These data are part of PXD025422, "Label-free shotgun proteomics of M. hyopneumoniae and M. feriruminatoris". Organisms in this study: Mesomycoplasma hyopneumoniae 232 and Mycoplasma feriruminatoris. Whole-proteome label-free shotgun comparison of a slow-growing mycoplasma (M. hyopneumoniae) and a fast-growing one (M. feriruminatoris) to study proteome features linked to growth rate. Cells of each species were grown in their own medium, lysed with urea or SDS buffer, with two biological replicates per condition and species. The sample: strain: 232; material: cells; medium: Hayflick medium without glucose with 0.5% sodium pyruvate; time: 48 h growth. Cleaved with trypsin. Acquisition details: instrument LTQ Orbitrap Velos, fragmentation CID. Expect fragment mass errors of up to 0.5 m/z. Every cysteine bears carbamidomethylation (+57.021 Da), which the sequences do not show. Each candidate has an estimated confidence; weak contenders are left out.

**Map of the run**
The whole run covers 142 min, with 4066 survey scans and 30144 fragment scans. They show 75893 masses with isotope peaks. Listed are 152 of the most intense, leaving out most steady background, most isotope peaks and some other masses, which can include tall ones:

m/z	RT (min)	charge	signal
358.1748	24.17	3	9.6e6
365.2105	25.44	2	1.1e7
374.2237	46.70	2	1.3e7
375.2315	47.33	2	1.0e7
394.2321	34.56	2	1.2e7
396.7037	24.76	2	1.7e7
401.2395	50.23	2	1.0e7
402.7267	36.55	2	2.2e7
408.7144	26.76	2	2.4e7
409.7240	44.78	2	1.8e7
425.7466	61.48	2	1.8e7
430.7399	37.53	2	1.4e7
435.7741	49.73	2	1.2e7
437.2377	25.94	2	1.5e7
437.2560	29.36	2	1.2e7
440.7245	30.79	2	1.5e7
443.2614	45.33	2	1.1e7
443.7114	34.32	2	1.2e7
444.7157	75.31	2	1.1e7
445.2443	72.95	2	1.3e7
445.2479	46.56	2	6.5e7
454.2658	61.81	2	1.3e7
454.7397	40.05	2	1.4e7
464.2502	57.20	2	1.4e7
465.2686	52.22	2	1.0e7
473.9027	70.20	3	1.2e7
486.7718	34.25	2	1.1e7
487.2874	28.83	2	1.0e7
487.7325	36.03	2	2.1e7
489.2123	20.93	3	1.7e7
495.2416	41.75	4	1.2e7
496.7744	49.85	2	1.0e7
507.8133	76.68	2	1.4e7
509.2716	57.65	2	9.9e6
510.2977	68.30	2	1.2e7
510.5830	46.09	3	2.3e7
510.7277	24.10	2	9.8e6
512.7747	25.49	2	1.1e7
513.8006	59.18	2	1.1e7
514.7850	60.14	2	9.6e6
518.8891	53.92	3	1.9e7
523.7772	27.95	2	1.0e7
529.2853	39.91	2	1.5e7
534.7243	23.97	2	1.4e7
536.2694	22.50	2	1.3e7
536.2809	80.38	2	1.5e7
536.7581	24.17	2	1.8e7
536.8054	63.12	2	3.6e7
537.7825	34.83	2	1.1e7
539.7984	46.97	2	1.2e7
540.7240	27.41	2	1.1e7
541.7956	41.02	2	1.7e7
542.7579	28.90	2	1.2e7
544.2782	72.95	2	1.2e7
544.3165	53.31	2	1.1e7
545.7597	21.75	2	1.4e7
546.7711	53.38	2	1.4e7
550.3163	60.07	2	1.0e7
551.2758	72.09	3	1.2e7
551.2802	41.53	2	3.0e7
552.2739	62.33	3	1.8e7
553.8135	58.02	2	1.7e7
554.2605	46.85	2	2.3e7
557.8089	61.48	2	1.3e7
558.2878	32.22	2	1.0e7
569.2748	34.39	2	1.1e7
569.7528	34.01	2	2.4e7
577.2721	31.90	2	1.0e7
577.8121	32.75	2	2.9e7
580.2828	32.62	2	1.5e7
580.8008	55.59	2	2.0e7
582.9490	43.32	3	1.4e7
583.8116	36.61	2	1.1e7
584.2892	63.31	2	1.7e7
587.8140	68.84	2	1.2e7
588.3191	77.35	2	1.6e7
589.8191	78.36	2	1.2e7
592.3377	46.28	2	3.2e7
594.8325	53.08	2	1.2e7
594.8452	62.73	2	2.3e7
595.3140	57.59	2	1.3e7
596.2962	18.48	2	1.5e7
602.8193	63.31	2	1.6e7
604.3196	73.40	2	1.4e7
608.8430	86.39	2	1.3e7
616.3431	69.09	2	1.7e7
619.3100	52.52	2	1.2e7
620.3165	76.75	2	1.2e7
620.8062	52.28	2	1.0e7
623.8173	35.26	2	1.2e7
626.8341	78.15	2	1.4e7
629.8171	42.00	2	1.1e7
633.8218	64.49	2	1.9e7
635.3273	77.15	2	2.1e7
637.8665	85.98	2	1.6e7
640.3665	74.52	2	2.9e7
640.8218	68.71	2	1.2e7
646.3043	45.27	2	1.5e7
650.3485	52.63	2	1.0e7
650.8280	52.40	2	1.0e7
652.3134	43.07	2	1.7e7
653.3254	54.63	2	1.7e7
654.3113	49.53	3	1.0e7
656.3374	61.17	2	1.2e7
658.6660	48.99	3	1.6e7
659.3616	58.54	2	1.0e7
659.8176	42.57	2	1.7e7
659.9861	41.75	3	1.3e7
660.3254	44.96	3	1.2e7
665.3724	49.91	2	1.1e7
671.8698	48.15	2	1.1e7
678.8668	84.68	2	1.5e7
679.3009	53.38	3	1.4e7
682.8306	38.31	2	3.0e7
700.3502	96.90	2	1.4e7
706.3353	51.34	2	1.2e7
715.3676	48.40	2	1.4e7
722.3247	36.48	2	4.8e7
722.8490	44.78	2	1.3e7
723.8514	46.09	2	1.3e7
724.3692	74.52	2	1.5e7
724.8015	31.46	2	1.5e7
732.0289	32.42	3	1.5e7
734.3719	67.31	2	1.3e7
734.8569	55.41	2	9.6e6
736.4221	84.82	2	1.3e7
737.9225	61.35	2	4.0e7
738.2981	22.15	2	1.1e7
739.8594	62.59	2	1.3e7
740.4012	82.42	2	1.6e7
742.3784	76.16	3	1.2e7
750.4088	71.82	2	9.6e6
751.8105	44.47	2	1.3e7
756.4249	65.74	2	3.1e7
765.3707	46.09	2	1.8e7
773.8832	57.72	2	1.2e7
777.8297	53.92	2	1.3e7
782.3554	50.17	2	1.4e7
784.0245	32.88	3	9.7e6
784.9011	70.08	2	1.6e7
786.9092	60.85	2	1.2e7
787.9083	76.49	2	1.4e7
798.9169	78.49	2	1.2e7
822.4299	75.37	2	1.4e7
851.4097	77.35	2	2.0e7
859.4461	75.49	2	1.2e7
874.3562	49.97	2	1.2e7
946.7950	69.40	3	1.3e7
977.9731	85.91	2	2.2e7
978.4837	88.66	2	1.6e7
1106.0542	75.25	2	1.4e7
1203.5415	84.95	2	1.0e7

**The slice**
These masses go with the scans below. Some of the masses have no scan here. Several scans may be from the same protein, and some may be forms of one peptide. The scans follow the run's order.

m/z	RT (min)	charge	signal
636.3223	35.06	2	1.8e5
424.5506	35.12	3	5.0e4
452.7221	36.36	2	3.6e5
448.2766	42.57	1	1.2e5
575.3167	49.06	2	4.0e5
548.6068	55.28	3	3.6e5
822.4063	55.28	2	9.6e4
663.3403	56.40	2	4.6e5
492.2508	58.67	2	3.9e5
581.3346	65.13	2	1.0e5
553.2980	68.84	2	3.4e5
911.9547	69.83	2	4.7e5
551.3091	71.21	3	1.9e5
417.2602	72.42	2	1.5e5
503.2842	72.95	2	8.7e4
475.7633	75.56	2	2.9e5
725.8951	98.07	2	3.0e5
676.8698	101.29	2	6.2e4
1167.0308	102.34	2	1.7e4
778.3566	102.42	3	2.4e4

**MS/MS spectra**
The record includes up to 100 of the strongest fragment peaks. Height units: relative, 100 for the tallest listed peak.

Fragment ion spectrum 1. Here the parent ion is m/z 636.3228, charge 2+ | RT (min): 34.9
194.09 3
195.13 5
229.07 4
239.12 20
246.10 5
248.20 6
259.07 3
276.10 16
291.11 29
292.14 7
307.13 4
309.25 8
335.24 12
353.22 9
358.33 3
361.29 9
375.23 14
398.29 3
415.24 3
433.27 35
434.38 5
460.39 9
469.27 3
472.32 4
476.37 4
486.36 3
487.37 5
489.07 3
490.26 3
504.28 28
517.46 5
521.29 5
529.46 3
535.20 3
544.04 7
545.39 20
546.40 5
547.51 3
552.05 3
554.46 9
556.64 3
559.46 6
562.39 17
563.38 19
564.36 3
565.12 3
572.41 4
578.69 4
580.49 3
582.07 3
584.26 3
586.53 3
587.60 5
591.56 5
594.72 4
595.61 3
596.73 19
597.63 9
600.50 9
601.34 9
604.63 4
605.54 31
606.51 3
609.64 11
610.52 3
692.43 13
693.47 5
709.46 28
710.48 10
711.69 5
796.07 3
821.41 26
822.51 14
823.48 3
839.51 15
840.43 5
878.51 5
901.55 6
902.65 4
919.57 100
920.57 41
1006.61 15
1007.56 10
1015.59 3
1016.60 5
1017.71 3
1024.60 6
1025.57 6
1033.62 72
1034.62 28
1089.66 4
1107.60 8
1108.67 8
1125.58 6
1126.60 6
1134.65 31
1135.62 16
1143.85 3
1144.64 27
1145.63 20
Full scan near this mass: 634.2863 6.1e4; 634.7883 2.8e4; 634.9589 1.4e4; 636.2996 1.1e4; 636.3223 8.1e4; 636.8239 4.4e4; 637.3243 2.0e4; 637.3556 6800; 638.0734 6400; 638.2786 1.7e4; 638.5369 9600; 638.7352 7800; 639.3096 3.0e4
Rank 1: HTNPIFEGQTK (prob. 99%)
Annotated peaks: 919.57 -> y_8+ | 1033.62 -> y_9+ | 920.57 -> y_8+ isotope | 433.27 -> y_4+ | 1134.65 -> y_10+ | 709.46 -> y_6+ | 1034.62 -> y_9+ isotope | 821.41 -> b_7-H2O+ | 239.12 -> b_2+ | 545.39 -> b_5-H2O+ | 563.38 -> b_5+ | 562.39 -> y_5+ | 1135.62 -> y_10+ isotope | 1006.61 -> b_9-H2O+ | 839.51 -> b_7+ | 822.51 -> y_7+ | 692.43 -> b_6-H2O+ or y_6-NH3+ | 335.24 -> b_3-H2O+ | 710.48 -> b_6+ | 353.22 -> b_3+ | 460.39 -> y_8++ | 1107.60 -> b_10-H2O+ | 1125.58 -> b_10+ | 248.20 -> y_2+ | 1024.60 -> b_9+ | 901.55 -> y_8-H2O+ | 1126.60 -> b_10+ isotope | 840.43 -> b_7+ isotope | 434.38 -> y_4+ isotope | 1016.60 -> y_9-NH3+ | 878.51 -> b_8-H2O+ | 902.65 -> y_8-H2O+ isotope | 1017.71 -> y_9-NH3+ isotope | 564.36 -> b_5+ isotope | 1015.59 -> y_9-H2O+ | 358.33 -> y_3-H2O+ | 823.48 -> y_7+ isotope

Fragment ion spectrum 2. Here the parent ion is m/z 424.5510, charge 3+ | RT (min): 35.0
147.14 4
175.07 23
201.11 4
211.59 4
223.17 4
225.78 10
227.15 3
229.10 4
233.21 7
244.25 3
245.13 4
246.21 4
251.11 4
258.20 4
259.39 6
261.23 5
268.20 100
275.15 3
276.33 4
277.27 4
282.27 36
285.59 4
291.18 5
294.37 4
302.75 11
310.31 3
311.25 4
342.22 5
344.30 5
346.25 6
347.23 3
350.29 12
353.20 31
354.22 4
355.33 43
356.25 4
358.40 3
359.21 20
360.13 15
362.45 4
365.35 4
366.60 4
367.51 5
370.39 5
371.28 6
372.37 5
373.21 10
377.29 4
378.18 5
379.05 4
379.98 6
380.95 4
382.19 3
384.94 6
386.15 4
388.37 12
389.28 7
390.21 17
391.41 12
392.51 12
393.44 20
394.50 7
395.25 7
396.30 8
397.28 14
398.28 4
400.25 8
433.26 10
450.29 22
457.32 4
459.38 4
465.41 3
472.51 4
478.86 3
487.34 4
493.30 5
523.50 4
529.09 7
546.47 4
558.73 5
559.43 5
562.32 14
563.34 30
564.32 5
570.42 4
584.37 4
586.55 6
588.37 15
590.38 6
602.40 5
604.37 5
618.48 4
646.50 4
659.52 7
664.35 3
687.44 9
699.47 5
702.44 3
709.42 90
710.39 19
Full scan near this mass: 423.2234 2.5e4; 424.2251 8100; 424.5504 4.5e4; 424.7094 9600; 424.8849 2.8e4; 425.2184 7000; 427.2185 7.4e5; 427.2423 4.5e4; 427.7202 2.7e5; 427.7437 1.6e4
The same neutral mass as scan 1, in a different charge state and at about the same time. The peaks in common include that scan's b_3+, y_4+, y_5+ and y_6+.
Rank 1: HTNPIFEGQTK (prob. 90%)
Annotated peaks: 709.42 -> y_6+ | 355.33 -> y_6++ | 353.20 -> b_3+ | 563.34 -> b_5+ or b_10++ | 450.29 -> b_4+ | 359.21 -> y_3-NH3+ | 562.32 -> y_5+ | 433.26 -> y_4+ | 225.78 -> b_4++ | 147.14 -> y_1+ | 354.22 -> b_3+ isotope

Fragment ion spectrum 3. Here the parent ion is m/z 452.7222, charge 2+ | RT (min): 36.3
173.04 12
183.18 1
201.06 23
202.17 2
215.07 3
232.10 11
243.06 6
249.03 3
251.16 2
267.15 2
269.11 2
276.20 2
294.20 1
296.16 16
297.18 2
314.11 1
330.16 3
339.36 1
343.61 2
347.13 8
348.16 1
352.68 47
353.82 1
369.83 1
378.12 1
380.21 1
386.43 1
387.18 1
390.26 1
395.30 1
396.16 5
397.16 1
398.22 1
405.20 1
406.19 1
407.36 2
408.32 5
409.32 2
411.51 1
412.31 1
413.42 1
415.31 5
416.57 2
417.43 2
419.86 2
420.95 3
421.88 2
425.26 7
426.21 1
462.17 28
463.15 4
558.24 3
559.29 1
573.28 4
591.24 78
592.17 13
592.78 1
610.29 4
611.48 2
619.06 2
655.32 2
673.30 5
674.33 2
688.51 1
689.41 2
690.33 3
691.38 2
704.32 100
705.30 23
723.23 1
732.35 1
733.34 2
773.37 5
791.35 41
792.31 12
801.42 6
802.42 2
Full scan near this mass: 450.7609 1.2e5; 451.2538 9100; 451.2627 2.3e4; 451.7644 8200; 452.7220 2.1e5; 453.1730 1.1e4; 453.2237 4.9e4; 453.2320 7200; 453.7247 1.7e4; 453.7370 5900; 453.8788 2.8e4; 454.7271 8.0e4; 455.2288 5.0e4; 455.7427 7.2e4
Rank 1: ISIEDDGR (prob. 99%)
Annotated peaks: 704.32 -> y_6+ | 591.24 -> y_5+ | 352.68 -> y_6++ | 791.35 -> y_7+ | 462.17 -> y_4+ | 705.30 -> y_6+ isotope | 201.06 -> b_2+ | 296.16 -> b_3-H2O+ | 592.17 -> y_5+ isotope | 173.04 -> a_2+ | 792.31 -> y_7+ isotope | 232.10 -> y_2+ | 347.13 -> y_3+ | 425.26 -> b_4-H2O+ | 396.16 -> y_7++ | 673.30 -> b_6+ | 773.37 -> y_7-H2O+ | 415.31 -> a_4+ | 463.15 -> y_4+ isotope | 573.28 -> y_5-H2O+ | 558.24 -> b_5+ | 215.07 -> y_2-NH3+ | 330.16 -> y_3-NH3+ | 674.33 -> b_6+ isotope | 426.21 -> b_4-H2O+ isotope | 559.29 -> b_5+ isotope

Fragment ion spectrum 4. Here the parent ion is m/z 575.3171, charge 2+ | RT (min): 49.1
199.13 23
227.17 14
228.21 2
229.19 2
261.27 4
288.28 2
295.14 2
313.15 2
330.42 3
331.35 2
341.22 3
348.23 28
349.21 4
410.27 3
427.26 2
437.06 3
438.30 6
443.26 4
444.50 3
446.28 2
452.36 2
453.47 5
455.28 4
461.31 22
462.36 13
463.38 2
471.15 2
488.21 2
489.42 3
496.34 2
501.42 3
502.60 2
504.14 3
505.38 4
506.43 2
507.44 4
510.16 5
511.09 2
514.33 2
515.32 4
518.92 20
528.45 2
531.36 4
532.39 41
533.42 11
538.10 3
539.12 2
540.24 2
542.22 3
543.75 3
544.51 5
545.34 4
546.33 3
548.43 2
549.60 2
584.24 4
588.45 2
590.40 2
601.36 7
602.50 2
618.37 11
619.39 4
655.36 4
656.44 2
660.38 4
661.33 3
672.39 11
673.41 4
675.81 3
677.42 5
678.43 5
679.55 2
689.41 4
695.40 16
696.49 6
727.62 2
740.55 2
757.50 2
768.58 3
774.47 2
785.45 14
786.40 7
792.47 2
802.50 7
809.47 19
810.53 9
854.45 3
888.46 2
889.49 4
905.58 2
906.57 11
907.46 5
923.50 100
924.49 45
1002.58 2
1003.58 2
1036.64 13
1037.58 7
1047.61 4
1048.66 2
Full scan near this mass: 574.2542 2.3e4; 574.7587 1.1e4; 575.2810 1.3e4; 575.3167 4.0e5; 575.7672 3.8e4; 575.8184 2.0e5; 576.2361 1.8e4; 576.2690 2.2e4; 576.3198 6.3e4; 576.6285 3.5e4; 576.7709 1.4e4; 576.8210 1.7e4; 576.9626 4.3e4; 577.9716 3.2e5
Rank 1: ILNNYALSNK (prob. 99%)
Annotated peaks: 923.50 -> y_8+ | 924.49 -> y_8+ isotope | 532.39 -> y_5+ | 348.23 -> y_3+ | 199.13 -> a_2+ | 461.31 -> y_4+ | 518.92 -> y_9++ | 809.47 -> y_7+ | 695.40 -> y_6+ | 785.45 -> b_7-NH3+ | 227.17 -> b_2+ | 1036.64 -> y_9+ | 672.39 -> b_6-NH3+ | 533.42 -> y_5+ isotope | 618.37 -> b_5+ | 906.57 -> y_8-NH3+ | 810.53 -> y_7+ isotope | 601.36 -> b_5-NH3+ | 786.40 -> b_7-NH3+ isotope | 1037.58 -> y_9+ isotope | 802.50 -> b_7+ | 696.49 -> y_6+ isotope | 438.30 -> b_4-NH3+ | 678.43 -> y_6-NH3+ | 677.42 -> y_6-H2O+ | 907.46 -> y_8-NH3+ isotope | 261.27 -> y_2+ | 515.32 -> y_5-NH3+ | 619.39 -> b_5+ isotope | 443.26 -> y_4-H2O+ | 673.41 -> b_6-NH3+ isotope | 455.28 -> b_4+ | 689.41 -> b_6+ | 889.49 -> b_8+ | 341.22 -> b_3+ | 427.26 -> a_4+ | 590.40 -> a_5+ | 514.33 -> y_5-H2O+ | 602.50 -> b_5-NH3+ isotope | 905.58 -> y_8-H2O+ | 1003.58 -> b_9+ | 679.55 -> y_6-NH3+ isotope

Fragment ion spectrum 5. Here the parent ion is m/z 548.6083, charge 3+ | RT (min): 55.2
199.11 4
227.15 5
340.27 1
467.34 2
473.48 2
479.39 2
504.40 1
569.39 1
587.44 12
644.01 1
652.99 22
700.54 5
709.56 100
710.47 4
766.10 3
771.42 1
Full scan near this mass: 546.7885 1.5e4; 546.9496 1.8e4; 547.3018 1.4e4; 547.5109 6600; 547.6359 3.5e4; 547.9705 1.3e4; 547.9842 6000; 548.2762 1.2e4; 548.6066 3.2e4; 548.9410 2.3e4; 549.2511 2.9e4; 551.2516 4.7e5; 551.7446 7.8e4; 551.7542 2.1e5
Rank 1: IIIMTDADSDGSHIR (prob. 99%)
Annotated peaks: 709.56 -> y_13++ | 652.99 -> y_12++ | 587.44 -> y_11++ | 700.54 -> y_13-H2O++ | 227.15 -> b_2+ | 199.11 -> a_2+ | 766.10 -> y_14++ | 473.48 -> y_13+++ | 340.27 -> b_3+ | 569.39 -> y_5+ | 771.42 -> y_7+

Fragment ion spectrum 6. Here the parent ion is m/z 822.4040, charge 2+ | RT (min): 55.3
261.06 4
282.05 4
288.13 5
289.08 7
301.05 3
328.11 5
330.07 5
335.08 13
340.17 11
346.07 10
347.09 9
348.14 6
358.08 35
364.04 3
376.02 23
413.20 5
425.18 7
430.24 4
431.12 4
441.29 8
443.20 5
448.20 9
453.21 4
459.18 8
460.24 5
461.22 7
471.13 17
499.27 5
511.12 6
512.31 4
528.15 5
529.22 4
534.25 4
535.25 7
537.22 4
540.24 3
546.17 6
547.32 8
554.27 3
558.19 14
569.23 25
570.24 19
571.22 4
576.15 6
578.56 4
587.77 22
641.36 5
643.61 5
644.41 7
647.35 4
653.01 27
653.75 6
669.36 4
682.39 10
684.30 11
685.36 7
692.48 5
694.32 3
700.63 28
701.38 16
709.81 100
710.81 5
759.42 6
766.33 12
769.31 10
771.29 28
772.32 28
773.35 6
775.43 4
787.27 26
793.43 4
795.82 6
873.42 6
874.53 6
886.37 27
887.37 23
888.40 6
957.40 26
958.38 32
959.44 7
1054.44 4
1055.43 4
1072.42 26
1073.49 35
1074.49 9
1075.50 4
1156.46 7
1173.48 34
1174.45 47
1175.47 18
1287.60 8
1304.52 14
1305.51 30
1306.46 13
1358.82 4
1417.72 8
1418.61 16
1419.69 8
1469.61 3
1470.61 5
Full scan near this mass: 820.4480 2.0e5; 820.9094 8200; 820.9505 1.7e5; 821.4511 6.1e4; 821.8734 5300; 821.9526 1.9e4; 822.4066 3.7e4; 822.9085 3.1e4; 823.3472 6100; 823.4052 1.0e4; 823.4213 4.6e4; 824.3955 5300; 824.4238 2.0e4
The same neutral mass as scan 5, in a different charge state and at about the same time. Shared peaks include that scan's b_3+, y_5+, y_7+, y_12++, y_13++ and y_14++.
Rank 1: IIIMTDADSDGSHIR (prob. 99%)
Annotated peaks: 709.81 -> y_13++ | 1173.48 -> y_11+ | 771.29 -> y_7+ | 886.37 -> y_8+ | 653.01 -> y_12++ | 957.40 -> y_9+ | 1072.42 -> y_10+ | 569.23 -> y_5+ | 471.13 -> b_4+ | 1304.52 -> y_12+ | 766.33 -> y_14++ | 340.17 -> b_3+ | 684.30 -> y_6+ | 1417.72 -> y_13+ | 425.18 -> y_3+ | 1156.46 -> y_11-NH3+ | 873.42 -> b_8+ | 288.13 -> y_2+ | 443.20 -> a_4+ | 1075.50 -> b_10+ | 669.36 -> b_6-H2O+ | 1054.44 -> y_10-H2O+ | 453.21 -> b_4-H2O+ | 1469.61 -> b_14+ | 554.27 -> b_5-H2O+

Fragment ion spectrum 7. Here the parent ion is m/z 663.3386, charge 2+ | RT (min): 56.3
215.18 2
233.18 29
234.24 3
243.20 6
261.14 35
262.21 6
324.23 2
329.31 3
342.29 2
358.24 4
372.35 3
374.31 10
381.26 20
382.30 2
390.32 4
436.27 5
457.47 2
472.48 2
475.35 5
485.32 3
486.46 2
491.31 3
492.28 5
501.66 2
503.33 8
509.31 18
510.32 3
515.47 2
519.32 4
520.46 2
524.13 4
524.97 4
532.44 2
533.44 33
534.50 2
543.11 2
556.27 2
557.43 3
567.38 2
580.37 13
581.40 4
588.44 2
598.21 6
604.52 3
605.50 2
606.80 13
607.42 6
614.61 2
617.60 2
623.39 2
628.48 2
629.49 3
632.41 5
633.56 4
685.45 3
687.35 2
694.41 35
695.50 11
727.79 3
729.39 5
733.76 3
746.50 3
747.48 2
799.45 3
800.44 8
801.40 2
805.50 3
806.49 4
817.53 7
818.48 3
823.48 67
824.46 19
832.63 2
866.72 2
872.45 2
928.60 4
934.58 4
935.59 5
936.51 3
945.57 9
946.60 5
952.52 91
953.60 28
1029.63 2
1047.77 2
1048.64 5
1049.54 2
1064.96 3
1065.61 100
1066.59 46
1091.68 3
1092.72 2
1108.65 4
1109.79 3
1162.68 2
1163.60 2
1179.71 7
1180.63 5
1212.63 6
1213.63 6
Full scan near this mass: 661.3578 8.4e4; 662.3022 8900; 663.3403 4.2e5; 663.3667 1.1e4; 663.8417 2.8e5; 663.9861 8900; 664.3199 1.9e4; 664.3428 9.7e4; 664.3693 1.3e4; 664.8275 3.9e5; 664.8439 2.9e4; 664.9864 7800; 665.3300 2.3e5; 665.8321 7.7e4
Rank 1: IFIEENAQYAK (prob. 99%)
Annotated peaks: 1065.61 -> y_9+ | 952.52 -> y_8+ | 823.48 -> y_7+ | 1066.59 -> y_9+ isotope | 261.14 -> b_2+ | 694.41 -> y_6+ | 533.44 -> y_9++ | 233.18 -> a_2+ | 953.60 -> y_8+ isotope | 381.26 -> y_3+ | 824.46 -> y_7+ isotope | 509.31 -> y_4+ | 606.80 -> y_10++ | 580.37 -> y_5+ | 695.50 -> y_6+ isotope | 374.31 -> b_3+ | 945.57 -> b_8+ | 800.44 -> b_7-NH3+ | 503.33 -> b_4+ | 817.53 -> b_7+ | 1179.71 -> b_10+ | 243.20 -> b_2-H2O+ | 1212.63 -> y_10+ | 946.60 -> b_8+ isotope | 1048.64 -> y_9-NH3+ | 729.39 -> b_6-NH3+ | 475.35 -> a_4+ | 492.28 -> y_4-NH3+ | 1180.63 -> b_10+ isotope | 632.41 -> b_5+ | 581.40 -> y_5+ isotope | 934.58 -> y_8-H2O+ | 806.49 -> y_7-NH3+ | 1108.65 -> b_9+ | 928.60 -> b_8-NH3+ | 818.48 -> b_7+ isotope | 491.31 -> y_4-H2O+ | 746.50 -> b_6+ | 510.32 -> y_4+ isotope | 1109.79 -> b_9+ isotope | 805.50 -> y_7-H2O+ | 799.45 -> b_7-H2O+ | 485.32 -> b_4-H2O+ | 1162.68 -> b_10-NH3+ | 801.40 -> b_7-NH3+ isotope | 1163.60 -> b_10-NH3+ isotope | 382.30 -> y_3+ isotope | 1049.54 -> y_9-NH3+ isotope

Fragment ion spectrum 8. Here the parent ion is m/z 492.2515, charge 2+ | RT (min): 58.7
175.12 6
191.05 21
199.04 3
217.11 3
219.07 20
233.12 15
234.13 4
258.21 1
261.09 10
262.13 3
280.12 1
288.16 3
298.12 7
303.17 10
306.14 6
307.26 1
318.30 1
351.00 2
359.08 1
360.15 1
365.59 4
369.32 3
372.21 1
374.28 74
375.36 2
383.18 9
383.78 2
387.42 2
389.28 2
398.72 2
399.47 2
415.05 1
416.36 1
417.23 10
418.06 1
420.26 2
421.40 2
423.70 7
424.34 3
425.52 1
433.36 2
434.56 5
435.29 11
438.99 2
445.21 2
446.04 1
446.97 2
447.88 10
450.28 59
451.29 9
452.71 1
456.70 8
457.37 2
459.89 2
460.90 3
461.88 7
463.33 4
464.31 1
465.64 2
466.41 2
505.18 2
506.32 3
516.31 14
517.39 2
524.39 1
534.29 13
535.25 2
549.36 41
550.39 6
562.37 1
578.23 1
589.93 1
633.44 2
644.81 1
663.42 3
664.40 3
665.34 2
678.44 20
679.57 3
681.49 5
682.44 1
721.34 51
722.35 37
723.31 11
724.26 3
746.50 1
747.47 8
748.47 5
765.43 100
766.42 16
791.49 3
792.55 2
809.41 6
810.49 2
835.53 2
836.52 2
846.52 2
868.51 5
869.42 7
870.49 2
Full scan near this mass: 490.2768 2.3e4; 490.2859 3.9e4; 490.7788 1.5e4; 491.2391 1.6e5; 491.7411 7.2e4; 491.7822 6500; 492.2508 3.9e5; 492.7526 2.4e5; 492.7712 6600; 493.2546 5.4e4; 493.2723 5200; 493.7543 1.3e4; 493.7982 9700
Rank 1: AFSEVFQR (prob. 99%)
Annotated peaks: 765.43 -> y_6+ | 374.28 -> y_6-H2O++ | 450.28 -> y_3+ | 549.36 -> y_4+ | 191.05 -> a_2+ | 678.44 -> y_5+ | 219.07 -> b_2+ | 766.42 -> y_6+ isotope | 516.31 -> b_5-H2O+ | 534.29 -> b_5+ | 435.29 -> b_4+ | 303.17 -> y_2+ | 417.23 -> b_4-H2O+ | 447.88 -> y_7-H2O++ | 383.18 -> y_6++ | 451.29 -> y_3+ isotope | 456.70 -> y_7++ | 747.47 -> y_6-H2O+ | 175.12 -> y_1+ | 306.14 -> b_3+ | 550.39 -> y_4+ isotope | 809.41 -> b_7+ | 681.49 -> b_6+ | 506.32 -> a_5+ | 791.49 -> b_7-H2O+ | 679.57 -> y_5+ isotope | 663.42 -> b_6-H2O+ | 288.16 -> b_3-H2O+ | 517.39 -> b_5-H2O+ isotope | 535.25 -> b_5+ isotope | 792.55 -> b_7-H2O+ isotope | 810.49 -> b_7+ isotope | 418.06 -> b_4-H2O+ isotope | 682.44 -> b_6+ isotope

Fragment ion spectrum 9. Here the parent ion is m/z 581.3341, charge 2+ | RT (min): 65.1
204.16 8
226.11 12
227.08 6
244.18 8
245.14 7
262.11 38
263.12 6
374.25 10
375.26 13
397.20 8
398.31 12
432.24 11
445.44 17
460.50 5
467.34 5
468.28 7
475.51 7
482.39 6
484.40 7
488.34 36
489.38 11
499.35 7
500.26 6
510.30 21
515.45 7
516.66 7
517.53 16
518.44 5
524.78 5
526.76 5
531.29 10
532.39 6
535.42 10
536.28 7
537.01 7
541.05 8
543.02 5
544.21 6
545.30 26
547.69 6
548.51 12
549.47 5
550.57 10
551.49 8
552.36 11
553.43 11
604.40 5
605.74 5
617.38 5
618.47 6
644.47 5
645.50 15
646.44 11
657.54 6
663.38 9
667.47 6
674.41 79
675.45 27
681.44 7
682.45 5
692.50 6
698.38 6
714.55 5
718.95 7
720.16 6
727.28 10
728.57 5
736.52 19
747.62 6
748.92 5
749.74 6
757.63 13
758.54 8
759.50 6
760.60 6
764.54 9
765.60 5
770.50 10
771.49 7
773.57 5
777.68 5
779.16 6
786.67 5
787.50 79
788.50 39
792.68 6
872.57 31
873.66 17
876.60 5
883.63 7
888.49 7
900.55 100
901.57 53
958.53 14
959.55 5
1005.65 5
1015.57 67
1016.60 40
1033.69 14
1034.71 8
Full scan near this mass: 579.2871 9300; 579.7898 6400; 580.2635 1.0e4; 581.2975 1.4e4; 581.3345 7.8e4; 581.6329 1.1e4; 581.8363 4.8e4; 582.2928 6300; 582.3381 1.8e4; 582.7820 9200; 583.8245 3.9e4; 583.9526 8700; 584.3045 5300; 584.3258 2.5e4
Rank 1: RIQFELIDK (prob. 95%)
Annotated peaks: 900.55 -> b_7+ | 787.50 -> b_6+ | 674.41 -> b_5+ | 1015.57 -> b_8+ | 901.57 -> b_7+ isotope | 1016.60 -> b_8+ isotope | 788.50 -> b_6+ isotope | 262.11 -> y_2+ | 488.34 -> y_4+ | 675.45 -> b_5+ isotope | 545.30 -> b_4+ | 375.26 -> y_3+ | 398.31 -> b_3+ | 489.38 -> y_4+ isotope | 770.50 -> b_6-NH3+ | 764.54 -> y_6+ | 244.18 -> y_2-H2O+ | 617.38 -> y_5+ | 1005.65 -> y_8+ | 765.60 -> y_6+ isotope

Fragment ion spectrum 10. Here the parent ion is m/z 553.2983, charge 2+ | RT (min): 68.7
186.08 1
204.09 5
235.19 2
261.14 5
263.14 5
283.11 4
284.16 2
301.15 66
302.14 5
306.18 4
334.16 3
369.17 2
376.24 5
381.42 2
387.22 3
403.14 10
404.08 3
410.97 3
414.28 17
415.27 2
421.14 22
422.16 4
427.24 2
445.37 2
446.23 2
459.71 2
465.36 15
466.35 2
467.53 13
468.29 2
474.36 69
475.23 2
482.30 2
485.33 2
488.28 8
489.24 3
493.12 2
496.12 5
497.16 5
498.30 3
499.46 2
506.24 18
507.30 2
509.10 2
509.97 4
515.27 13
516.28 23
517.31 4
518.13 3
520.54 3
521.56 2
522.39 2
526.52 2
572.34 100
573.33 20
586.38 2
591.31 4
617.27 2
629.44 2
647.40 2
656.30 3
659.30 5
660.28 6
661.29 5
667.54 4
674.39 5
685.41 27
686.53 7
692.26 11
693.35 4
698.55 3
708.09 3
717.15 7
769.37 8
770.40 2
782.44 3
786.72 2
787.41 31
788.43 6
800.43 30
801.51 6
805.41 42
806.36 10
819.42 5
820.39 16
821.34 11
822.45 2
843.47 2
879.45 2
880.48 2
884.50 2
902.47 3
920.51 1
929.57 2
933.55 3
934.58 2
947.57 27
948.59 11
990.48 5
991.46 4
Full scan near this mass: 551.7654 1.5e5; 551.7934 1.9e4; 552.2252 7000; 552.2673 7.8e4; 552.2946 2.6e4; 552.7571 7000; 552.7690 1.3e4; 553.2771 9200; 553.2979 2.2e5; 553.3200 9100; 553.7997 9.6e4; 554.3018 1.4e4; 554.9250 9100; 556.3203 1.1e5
Rank 1: SAFDIGTLPGK (prob. 99%)
Annotated peaks: 572.34 -> y_6+ | 474.36 -> y_9++ | 301.15 -> y_3+ | 805.41 -> b_8+ | 787.41 -> b_8-H2O+ | 800.43 -> y_8+ | 685.41 -> y_7+ | 947.57 -> y_9+ | 516.28 -> b_5-H2O+ | 421.14 -> b_4+ | 573.33 -> y_6+ isotope | 506.24 -> a_5+ | 414.28 -> y_4+ | 465.36 -> y_9-H2O++ | 515.27 -> y_5+ | 948.59 -> y_9+ isotope | 692.26 -> b_7+ | 403.14 -> b_4-H2O+ | 806.36 -> b_8+ isotope | 686.53 -> y_7+ isotope | 801.51 -> y_8+ isotope | 788.43 -> b_8-H2O+ isotope | 674.39 -> b_7-H2O+ | 204.09 -> y_2+ | 591.31 -> b_6+ | 693.35 -> b_7+ isotope | 306.18 -> b_3+ | 422.16 -> b_4+ isotope | 517.31 -> b_5-H2O+ isotope | 404.08 -> b_4-H2O+ isotope | 782.44 -> y_8-H2O+ | 902.47 -> b_9+ | 929.57 -> y_9-H2O+ | 415.27 -> y_4+ isotope

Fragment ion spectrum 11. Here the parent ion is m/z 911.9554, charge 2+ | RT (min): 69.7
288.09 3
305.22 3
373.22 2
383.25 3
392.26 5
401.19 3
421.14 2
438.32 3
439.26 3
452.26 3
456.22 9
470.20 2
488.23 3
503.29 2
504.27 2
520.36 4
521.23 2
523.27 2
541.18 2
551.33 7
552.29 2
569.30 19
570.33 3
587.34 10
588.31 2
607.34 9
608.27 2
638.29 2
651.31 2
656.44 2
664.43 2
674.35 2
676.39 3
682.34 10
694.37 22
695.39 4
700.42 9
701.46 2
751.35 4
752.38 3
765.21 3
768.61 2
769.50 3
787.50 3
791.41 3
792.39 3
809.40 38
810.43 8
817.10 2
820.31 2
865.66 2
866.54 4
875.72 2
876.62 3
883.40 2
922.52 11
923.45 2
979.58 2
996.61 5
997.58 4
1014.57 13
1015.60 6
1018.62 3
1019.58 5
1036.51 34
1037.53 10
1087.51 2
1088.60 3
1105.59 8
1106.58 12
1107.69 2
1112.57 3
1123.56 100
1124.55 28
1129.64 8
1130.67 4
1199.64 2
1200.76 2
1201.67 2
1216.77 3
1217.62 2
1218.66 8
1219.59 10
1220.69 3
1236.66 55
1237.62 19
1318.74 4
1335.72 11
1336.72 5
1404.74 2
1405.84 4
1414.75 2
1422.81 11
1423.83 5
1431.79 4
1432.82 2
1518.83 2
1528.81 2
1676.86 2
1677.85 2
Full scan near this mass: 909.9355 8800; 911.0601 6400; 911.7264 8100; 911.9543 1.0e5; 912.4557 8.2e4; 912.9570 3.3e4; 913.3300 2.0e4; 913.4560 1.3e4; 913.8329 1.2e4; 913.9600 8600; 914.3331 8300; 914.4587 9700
Rank 1: TADLSVISNLDSSQSGTK (prob. 99%)
Annotated peaks: 1123.56 -> y_11+ | 1236.66 -> y_12+ | 809.40 -> y_8+ | 1036.51 -> y_10+ | 1124.55 -> y_11+ isotope | 694.37 -> y_7+ | 1237.62 -> y_12+ isotope | 569.30 -> b_6-H2O+ | 1014.57 -> b_10+ | 1106.58 -> y_11-NH3+ | 1335.72 -> y_13+ | 1422.81 -> y_14+ | 922.52 -> y_9+ | 587.34 -> b_6+ | 1037.53 -> y_10+ isotope | 682.34 -> b_7-H2O+ | 1219.59 -> y_12-NH3+ | 607.34 -> y_6+ | 700.42 -> b_7+ | 1129.64 -> b_11+ | 1218.66 -> y_12-H2O+ | 810.43 -> y_8+ isotope | 1105.59 -> y_11-H2O+ | 1015.60 -> b_10+ isotope | 1019.58 -> y_10-NH3+ | 1423.83 -> y_14+ isotope | 392.26 -> y_4+ | 996.61 -> b_10-H2O+ | 1336.72 -> y_13+ isotope | 1130.67 -> b_11+ isotope | 1431.79 -> b_14+ | 520.36 -> y_5+ | 1318.74 -> y_13-NH3+ | 695.39 -> y_7+ isotope | 288.09 -> b_3+ | 791.41 -> y_8-H2O+ | 769.50 -> b_8-H2O+ | 787.50 -> b_8+ | 488.23 -> b_5+ | 305.22 -> y_3+ | 676.39 -> y_7-H2O+ | 383.25 -> b_4-H2O+ | 1112.57 -> b_11-NH3+ | 401.19 -> b_4+ | 1216.77 -> b_12+ | 1220.69 -> y_12-NH3+ isotope | 923.45 -> y_9+ isotope | 503.29 -> y_5-NH3+ | 1432.82 -> b_14+ isotope | 470.20 -> b_5-H2O+ | 1107.69 -> y_11-NH3+ isotope | 1199.64 -> b_12-NH3+ | 1677.85 -> b_17+ isotope | 701.46 -> b_7+ isotope | 1676.86 -> b_17+ | 1404.74 -> y_14-H2O+ | 1414.75 -> b_14-NH3+ | 588.31 -> b_6+ isotope | 608.27 -> y_6+ isotope | 1217.62 -> b_12+ isotope

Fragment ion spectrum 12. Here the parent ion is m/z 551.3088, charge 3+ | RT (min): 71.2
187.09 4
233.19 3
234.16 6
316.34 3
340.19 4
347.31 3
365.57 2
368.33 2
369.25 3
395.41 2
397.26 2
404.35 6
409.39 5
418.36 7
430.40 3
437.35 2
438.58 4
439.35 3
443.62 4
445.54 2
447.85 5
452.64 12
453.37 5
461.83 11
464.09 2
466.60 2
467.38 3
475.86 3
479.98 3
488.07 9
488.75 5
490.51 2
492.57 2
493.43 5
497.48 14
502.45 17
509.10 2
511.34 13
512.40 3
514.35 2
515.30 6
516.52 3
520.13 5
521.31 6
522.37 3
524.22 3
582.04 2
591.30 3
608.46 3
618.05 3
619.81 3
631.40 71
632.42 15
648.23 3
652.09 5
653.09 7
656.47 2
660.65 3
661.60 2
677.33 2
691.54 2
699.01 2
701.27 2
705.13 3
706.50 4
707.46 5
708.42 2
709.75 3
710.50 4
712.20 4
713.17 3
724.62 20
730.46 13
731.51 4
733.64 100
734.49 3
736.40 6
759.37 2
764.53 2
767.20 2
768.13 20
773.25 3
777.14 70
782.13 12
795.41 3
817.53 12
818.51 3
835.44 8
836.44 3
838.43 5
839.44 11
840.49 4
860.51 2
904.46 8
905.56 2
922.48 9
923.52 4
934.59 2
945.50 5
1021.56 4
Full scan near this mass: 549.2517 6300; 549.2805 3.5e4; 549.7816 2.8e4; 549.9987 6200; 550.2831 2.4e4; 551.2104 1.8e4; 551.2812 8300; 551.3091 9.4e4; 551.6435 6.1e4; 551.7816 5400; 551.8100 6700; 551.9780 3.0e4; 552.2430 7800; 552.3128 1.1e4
Rank 1: VSGGLHGVGASVVNALSK (prob. 99%)
Annotated peaks: 733.64 -> y_16++ | 631.40 -> y_6+ | 777.14 -> y_17++ | 768.13 -> y_17-H2O++ | 724.62 -> y_16-H2O++ | 502.45 -> b_12-H2O++ | 632.42 -> y_6+ isotope | 511.34 -> b_12++ | 730.46 -> y_7+ | 817.53 -> y_8+ | 461.83 -> b_11++ | 922.48 -> b_11+ | 835.44 -> b_10+ | 234.16 -> y_2+ | 707.46 -> b_8+ | 945.50 -> y_10+ | 187.09 -> b_2+ | 731.51 -> y_7+ isotope | 1021.56 -> b_12+ | 923.52 -> b_11+ isotope | 347.31 -> y_3+ | 836.44 -> b_10+ isotope | 818.51 -> y_8+ isotope | 708.42 -> b_8+ isotope

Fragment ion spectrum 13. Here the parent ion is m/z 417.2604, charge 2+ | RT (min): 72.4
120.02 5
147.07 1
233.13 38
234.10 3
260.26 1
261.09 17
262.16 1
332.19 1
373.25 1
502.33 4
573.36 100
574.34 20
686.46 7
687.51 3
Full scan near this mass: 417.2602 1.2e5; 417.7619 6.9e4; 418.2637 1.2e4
Rank 1: FLAEILK (prob. 99%)
Annotated peaks: 573.36 -> y_5+ | 233.13 -> a_2+ | 574.34 -> b_5+ | 261.09 -> b_2+ | 686.46 -> y_6+ | 502.33 -> y_4+ | 260.26 -> y_2+ | 373.25 -> y_3+ | 332.19 -> b_3+ | 147.07 -> y_1+

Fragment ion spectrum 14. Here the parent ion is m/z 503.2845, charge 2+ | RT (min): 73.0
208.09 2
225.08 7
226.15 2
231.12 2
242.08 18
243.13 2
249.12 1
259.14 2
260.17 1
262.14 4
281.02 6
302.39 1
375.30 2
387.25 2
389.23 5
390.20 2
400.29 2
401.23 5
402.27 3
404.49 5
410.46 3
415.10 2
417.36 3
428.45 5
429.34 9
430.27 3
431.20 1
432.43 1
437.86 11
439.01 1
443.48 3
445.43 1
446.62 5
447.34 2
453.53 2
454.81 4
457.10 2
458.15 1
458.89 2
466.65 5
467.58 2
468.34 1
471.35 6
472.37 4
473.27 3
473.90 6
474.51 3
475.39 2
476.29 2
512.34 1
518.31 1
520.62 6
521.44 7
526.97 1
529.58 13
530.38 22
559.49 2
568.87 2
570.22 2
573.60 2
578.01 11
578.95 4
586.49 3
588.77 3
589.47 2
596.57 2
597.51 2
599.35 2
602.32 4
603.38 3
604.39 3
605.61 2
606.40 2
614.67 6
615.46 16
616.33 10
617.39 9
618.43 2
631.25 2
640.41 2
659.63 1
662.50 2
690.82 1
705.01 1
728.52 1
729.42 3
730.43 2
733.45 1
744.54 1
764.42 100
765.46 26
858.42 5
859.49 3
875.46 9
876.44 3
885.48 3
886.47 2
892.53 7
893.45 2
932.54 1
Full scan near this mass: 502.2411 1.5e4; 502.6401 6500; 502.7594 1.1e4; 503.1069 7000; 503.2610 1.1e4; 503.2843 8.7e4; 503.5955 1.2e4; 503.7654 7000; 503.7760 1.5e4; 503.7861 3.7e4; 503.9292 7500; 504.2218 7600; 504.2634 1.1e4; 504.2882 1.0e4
Compared with scan 9, this peptide measures about 156.10 Da lighter. The peaks in common include scan 9's y_2+, y_3+ and y_6+. Moved by the same mass: that scan's b_3+ to 242.08 (b_2+ here), b_4+ to 389.23 (b_3+ here), b_6+ to 631.25 (b_5+ here).
Rank 1: IQFELIDK (prob. 95%)
Annotated peaks: 764.42 -> y_6+ | 765.46 -> y_6+ isotope | 242.08 -> b_2+ | 437.86 -> y_7-H2O++ | 875.46 -> y_7-NH3+ | 225.08 -> b_2-NH3+ | 892.53 -> y_7+ | 471.35 -> y_4-NH3+ | 389.23 -> b_3+ | 262.14 -> y_2+ | 876.44 -> y_7-NH3+ isotope | 375.30 -> y_3+ | 631.25 -> b_5+ | 893.45 -> y_7+ isotope

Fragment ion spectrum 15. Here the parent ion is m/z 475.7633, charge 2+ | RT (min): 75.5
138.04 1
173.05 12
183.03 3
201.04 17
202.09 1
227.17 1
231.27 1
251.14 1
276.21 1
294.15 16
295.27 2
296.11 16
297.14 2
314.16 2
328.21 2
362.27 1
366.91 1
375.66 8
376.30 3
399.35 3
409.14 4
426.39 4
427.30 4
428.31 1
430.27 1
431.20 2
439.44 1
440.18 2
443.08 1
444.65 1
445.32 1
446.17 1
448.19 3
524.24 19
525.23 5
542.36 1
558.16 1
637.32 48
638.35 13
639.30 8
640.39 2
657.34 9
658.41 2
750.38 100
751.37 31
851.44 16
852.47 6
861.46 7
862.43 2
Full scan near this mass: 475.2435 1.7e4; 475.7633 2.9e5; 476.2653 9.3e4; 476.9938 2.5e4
Rank 1: VTILDDFK (prob. 99%)
Annotated peaks: 750.38 -> y_6+ | 637.32 -> y_5+ | 751.37 -> y_6+ isotope | 524.24 -> y_4+ | 201.04 -> b_2+ | 294.15 -> y_2+ | 296.11 -> b_3-H2O+ | 851.44 -> y_7+ | 638.35 -> y_5+ isotope | 173.05 -> a_2+ | 657.34 -> b_6+ | 375.66 -> y_6++ | 852.47 -> y_7+ isotope | 525.23 -> y_4+ isotope | 426.39 -> y_7++ | 427.30 -> b_4+ | 409.14 -> y_3+ | 399.35 -> a_4+ | 183.03 -> b_2-H2O+ | 314.16 -> b_3+ | 658.41 -> b_6+ isotope | 428.31 -> b_4+ isotope

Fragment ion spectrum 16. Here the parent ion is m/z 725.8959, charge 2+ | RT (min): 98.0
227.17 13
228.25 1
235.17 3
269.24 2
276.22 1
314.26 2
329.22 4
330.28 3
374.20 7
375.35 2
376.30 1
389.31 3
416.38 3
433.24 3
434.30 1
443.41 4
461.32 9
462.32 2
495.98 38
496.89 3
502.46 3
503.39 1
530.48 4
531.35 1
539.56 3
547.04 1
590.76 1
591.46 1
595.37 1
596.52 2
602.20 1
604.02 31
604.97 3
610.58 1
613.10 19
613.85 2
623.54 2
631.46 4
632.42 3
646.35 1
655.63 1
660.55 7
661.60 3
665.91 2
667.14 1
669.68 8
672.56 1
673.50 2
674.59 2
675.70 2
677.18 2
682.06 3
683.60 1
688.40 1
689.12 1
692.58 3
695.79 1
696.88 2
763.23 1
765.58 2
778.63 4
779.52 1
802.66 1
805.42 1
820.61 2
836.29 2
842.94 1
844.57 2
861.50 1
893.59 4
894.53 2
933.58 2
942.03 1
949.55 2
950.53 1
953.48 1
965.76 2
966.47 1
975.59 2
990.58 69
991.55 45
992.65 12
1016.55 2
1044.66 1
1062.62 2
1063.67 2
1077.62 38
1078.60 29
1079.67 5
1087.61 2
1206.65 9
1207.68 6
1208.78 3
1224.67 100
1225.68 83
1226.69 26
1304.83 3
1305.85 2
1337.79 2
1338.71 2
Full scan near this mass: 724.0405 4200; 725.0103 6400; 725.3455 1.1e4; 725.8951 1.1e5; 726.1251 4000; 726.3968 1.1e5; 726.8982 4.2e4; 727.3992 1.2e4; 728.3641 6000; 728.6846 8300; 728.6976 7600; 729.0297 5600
Rank 1: IIFSPDFEILEK (prob. 99%)
Annotated peaks: 1224.67 -> y_10+ | 1225.68 -> y_10+ isotope | 990.58 -> y_8+ | 991.55 -> y_8+ isotope | 495.98 -> y_8++ | 1077.62 -> y_9+ | 604.02 -> y_10-H2O++ | 1078.60 -> y_9+ isotope | 613.10 -> y_10++ | 227.17 -> b_2+ | 1206.65 -> y_10-H2O+ | 461.32 -> b_4+ | 669.68 -> y_11++ | 374.20 -> b_3+ | 443.41 -> b_4-H2O+ | 778.63 -> y_6+ | 893.59 -> y_7+ | 631.46 -> y_5+ | 389.31 -> y_3+ | 433.24 -> a_4+ | 502.46 -> y_4+ | 539.56 -> y_9++ | 1304.83 -> b_11+ | 673.50 -> b_6+ | 820.61 -> b_7+ | 949.55 -> b_8+ | 1337.79 -> y_11+ | 1305.85 -> b_11+ isotope | 894.53 -> y_7+ isotope | 375.35 -> b_3+ isotope | 462.32 -> b_4+ isotope | 1338.71 -> y_11+ isotope | 950.53 -> b_8+ isotope | 779.52 -> y_6+ isotope

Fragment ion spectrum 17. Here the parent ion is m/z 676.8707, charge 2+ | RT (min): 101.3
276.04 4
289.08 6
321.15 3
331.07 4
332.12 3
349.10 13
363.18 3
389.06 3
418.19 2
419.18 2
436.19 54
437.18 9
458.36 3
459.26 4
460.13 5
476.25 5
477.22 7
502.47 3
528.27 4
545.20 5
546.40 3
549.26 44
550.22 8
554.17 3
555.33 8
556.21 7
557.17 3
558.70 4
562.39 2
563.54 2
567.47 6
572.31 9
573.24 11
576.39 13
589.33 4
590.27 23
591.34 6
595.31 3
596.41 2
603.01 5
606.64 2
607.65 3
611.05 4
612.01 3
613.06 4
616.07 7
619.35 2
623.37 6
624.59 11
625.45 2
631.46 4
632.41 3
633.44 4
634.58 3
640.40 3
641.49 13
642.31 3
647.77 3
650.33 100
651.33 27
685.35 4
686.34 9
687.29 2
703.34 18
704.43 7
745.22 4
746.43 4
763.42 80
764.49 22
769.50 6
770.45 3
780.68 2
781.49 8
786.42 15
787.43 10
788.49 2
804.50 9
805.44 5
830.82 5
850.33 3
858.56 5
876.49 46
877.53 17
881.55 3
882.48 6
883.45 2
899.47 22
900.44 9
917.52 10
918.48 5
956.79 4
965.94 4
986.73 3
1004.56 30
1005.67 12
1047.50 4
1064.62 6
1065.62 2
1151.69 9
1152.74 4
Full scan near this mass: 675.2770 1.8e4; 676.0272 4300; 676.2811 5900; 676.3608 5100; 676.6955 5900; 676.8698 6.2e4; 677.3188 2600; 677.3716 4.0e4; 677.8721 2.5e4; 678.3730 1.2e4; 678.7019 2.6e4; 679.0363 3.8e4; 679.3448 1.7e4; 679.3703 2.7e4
Rank 1: NSFQLLTIFNR (prob. 99%)
Annotated peaks: 650.33 -> y_5+ | 763.42 -> y_6+ | 436.19 -> y_3+ | 876.49 -> y_7+ | 549.26 -> y_4+ | 1004.56 -> y_8+ | 651.33 -> y_5+ isotope | 590.27 -> b_5+ | 899.47 -> b_8-H2O+ | 764.49 -> y_6+ isotope | 703.34 -> b_6+ | 877.53 -> y_7+ isotope | 786.42 -> b_7-H2O+ | 576.39 -> y_9++ | 349.10 -> b_3+ | 1005.67 -> y_8+ isotope | 573.24 -> b_5-NH3+ | 917.52 -> b_8+ | 437.18 -> y_3+ isotope | 804.50 -> b_7+ | 572.31 -> b_5-H2O+ | 1151.69 -> y_9+ | 686.34 -> b_6-NH3+ | 550.22 -> y_4+ isotope | 477.22 -> b_4+ | 704.43 -> b_6+ isotope | 289.08 -> y_2+ | 1064.62 -> b_9+ | 591.34 -> b_5+ isotope | 460.13 -> b_4-NH3+ | 805.44 -> b_7+ isotope | 858.56 -> y_7-H2O+ | 918.48 -> b_8+ isotope | 685.35 -> b_6-H2O+ | 1152.74 -> y_9+ isotope | 746.43 -> y_6-NH3+ | 1047.50 -> b_9-NH3+ | 331.07 -> b_3-H2O+ | 459.26 -> b_4-H2O+ | 321.15 -> a_3+ | 1065.62 -> b_9+ isotope | 687.29 -> b_6-NH3+ isotope | 419.18 -> y_3-NH3+ | 418.19 -> y_3-H2O+

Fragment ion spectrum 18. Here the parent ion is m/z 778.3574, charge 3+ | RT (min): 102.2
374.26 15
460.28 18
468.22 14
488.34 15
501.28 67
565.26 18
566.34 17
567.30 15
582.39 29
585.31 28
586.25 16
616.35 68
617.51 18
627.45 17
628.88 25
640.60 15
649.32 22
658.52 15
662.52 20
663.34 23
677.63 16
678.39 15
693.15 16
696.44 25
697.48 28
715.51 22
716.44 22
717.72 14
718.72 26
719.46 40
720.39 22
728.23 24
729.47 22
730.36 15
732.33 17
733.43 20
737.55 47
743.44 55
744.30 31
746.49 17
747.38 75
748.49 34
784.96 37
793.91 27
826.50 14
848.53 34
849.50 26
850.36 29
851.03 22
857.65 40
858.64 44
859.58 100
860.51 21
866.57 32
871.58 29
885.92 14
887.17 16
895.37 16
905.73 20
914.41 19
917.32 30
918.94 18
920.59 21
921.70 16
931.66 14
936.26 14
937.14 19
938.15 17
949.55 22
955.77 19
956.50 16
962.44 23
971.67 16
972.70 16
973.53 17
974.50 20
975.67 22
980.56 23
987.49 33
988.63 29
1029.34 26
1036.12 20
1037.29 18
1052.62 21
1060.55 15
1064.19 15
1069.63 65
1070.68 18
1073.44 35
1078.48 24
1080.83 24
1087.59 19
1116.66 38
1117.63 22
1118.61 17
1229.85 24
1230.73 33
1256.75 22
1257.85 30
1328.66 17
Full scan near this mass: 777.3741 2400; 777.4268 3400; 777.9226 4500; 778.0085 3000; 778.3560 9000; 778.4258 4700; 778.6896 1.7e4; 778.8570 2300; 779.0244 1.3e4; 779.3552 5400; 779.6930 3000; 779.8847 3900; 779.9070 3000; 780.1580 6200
Rank 1: GLGEMNPEQLWETTMDPQTR (prob. 99%)
Annotated peaks: 859.58 -> b_15++ | 747.38 -> y_6+ | 616.35 -> y_5+ | 501.28 -> y_4+ | 1069.63 -> b_10+ | 743.44 -> b_13++ | 784.96 -> b_14-H2O++ | 848.53 -> y_7+ | 748.49 -> y_6+ isotope | 866.57 -> y_14++ | 917.32 -> b_16++ | 585.31 -> b_6-NH3+ | 793.91 -> b_14++ | 1078.48 -> y_9+ | 949.55 -> y_8+ | 617.51 -> y_5+ isotope | 460.28 -> a_5+ | 1070.68 -> b_10+ isotope | 956.50 -> b_9+ or b_17-H2O++ | 1060.55 -> y_9-H2O+ | 488.34 -> b_5+

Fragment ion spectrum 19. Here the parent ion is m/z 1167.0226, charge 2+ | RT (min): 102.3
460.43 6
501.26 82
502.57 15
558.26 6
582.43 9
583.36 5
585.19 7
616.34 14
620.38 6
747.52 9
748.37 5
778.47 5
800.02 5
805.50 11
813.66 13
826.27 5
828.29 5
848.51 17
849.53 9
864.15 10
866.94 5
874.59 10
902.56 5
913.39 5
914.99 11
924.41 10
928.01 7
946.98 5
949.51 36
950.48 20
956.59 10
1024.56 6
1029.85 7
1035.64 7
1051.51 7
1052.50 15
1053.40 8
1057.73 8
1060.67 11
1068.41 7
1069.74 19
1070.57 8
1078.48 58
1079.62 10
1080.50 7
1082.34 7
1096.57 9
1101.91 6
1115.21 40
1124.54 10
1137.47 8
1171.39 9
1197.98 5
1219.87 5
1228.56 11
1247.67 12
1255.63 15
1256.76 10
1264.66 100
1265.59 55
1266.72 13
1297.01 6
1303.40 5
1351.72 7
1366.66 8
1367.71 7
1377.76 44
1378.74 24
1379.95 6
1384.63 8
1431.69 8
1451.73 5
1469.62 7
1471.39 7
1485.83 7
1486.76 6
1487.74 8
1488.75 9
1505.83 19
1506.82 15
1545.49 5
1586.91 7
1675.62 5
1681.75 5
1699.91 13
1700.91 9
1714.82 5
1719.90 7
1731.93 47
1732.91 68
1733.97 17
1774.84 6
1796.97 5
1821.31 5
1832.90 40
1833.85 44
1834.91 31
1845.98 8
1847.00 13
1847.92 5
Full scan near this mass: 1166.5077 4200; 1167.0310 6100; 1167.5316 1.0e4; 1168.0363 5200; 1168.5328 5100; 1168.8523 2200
Same neutral mass as scan 18, at another charge and at about the same time. Shared peaks include scan 18's b_10+, y_4+, y_5+, y_6+, y_7+, y_8+ and y_9+.
Rank 1: GLGEMNPEQLWETTMDPQTR (prob. 90%)
Annotated peaks: 1264.66 -> y_10+ | 501.26 -> y_4+ | 1078.48 -> y_9+ | 1265.59 -> y_10+ isotope | 1731.93 -> y_14+ | 1833.85 -> b_16+ isotope | 1377.76 -> y_11+ | 1832.90 -> b_16+ | 949.51 -> y_8+ | 1378.74 -> y_11+ isotope | 950.48 -> y_8+ isotope | 1069.74 -> b_10+ | 1505.83 -> y_12+ | 848.51 -> y_7+ | 1052.50 -> b_10-NH3+ | 1506.82 -> y_12+ isotope | 1255.63 -> b_11+ | 616.34 -> y_5+ | 1699.91 -> b_15-H2O+ | 1247.67 -> y_10-NH3+ | 1060.67 -> y_9-H2O+ | 1256.76 -> b_11+ isotope | 956.59 -> b_9+ | 1079.62 -> y_9+ isotope | 1488.75 -> y_12-NH3+ | 747.52 -> y_6+ | 1700.91 -> b_15-H2O+ isotope | 849.53 -> y_7+ isotope | 1384.63 -> b_12+ | 1053.40 -> b_10-NH3+ isotope | 1845.98 -> y_15+ | 1070.57 -> b_10+ isotope | 1366.66 -> b_12-H2O+ | 1487.74 -> y_12-H2O+ | 585.19 -> b_6-NH3+ | 1586.91 -> b_14+ | 1051.51 -> b_10-H2O+ | 1485.83 -> b_13+ | 1486.76 -> b_13+ isotope | 460.43 -> a_5+ | 1714.82 -> y_14-NH3+ | 748.37 -> y_6+ isotope

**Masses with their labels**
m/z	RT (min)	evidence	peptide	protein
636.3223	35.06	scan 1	HTNPIFEGQTK	gyrB
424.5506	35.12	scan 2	HTNPIFEGQTK	gyrB
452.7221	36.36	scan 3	ISIEDDGR	gyrB
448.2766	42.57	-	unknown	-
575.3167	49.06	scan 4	ILNNYALSNK	gyrB
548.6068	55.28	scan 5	IIIMTDADSDGSHIR	gyrB
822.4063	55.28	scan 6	IIIMTDADSDGSHIR	gyrB
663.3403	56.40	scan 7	IFIEENAQYAK	gyrB
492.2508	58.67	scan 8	AFSEVFQR	gyrB
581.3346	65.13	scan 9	RIQFELIDK	gyrB
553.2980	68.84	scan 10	SAFDIGTLPGK	gyrB
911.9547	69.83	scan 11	TADLSVISNLDSSQSGTK	gyrB
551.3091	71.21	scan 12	VSGGLHGVGASVVNALSK	gyrB
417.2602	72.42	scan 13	FLAEILK	gyrB
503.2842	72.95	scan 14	IQFELIDK	gyrB
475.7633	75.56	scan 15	VTILDDFK	gyrB
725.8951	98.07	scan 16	IIFSPDFEILEK	gyrB
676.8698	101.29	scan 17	NSFQLLTIFNR	gyrB
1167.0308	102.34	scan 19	GLGEMNPEQLWETTMDPQTR	gyrB
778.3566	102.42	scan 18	GLGEMNPEQLWETTMDPQTR	gyrB

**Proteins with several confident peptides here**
- Scans 1, 2, 3, 4, 5, 6, 7, 8, 9, 10, 11, 12, 13, 14, 15, 16, 17, 18 and 19: 16 peptides of DNA topoisomerase (ATP-hydrolyzing) (gyrB, Q601D2, Mesomycoplasma hyopneumoniae). These scans cover residues 60-75, 110-127, 151-191, 201-209, 297-306, 332-342, 357-364, 401-411, 497-511, 559-565, 577-596 and 626-636 of its 639 residues.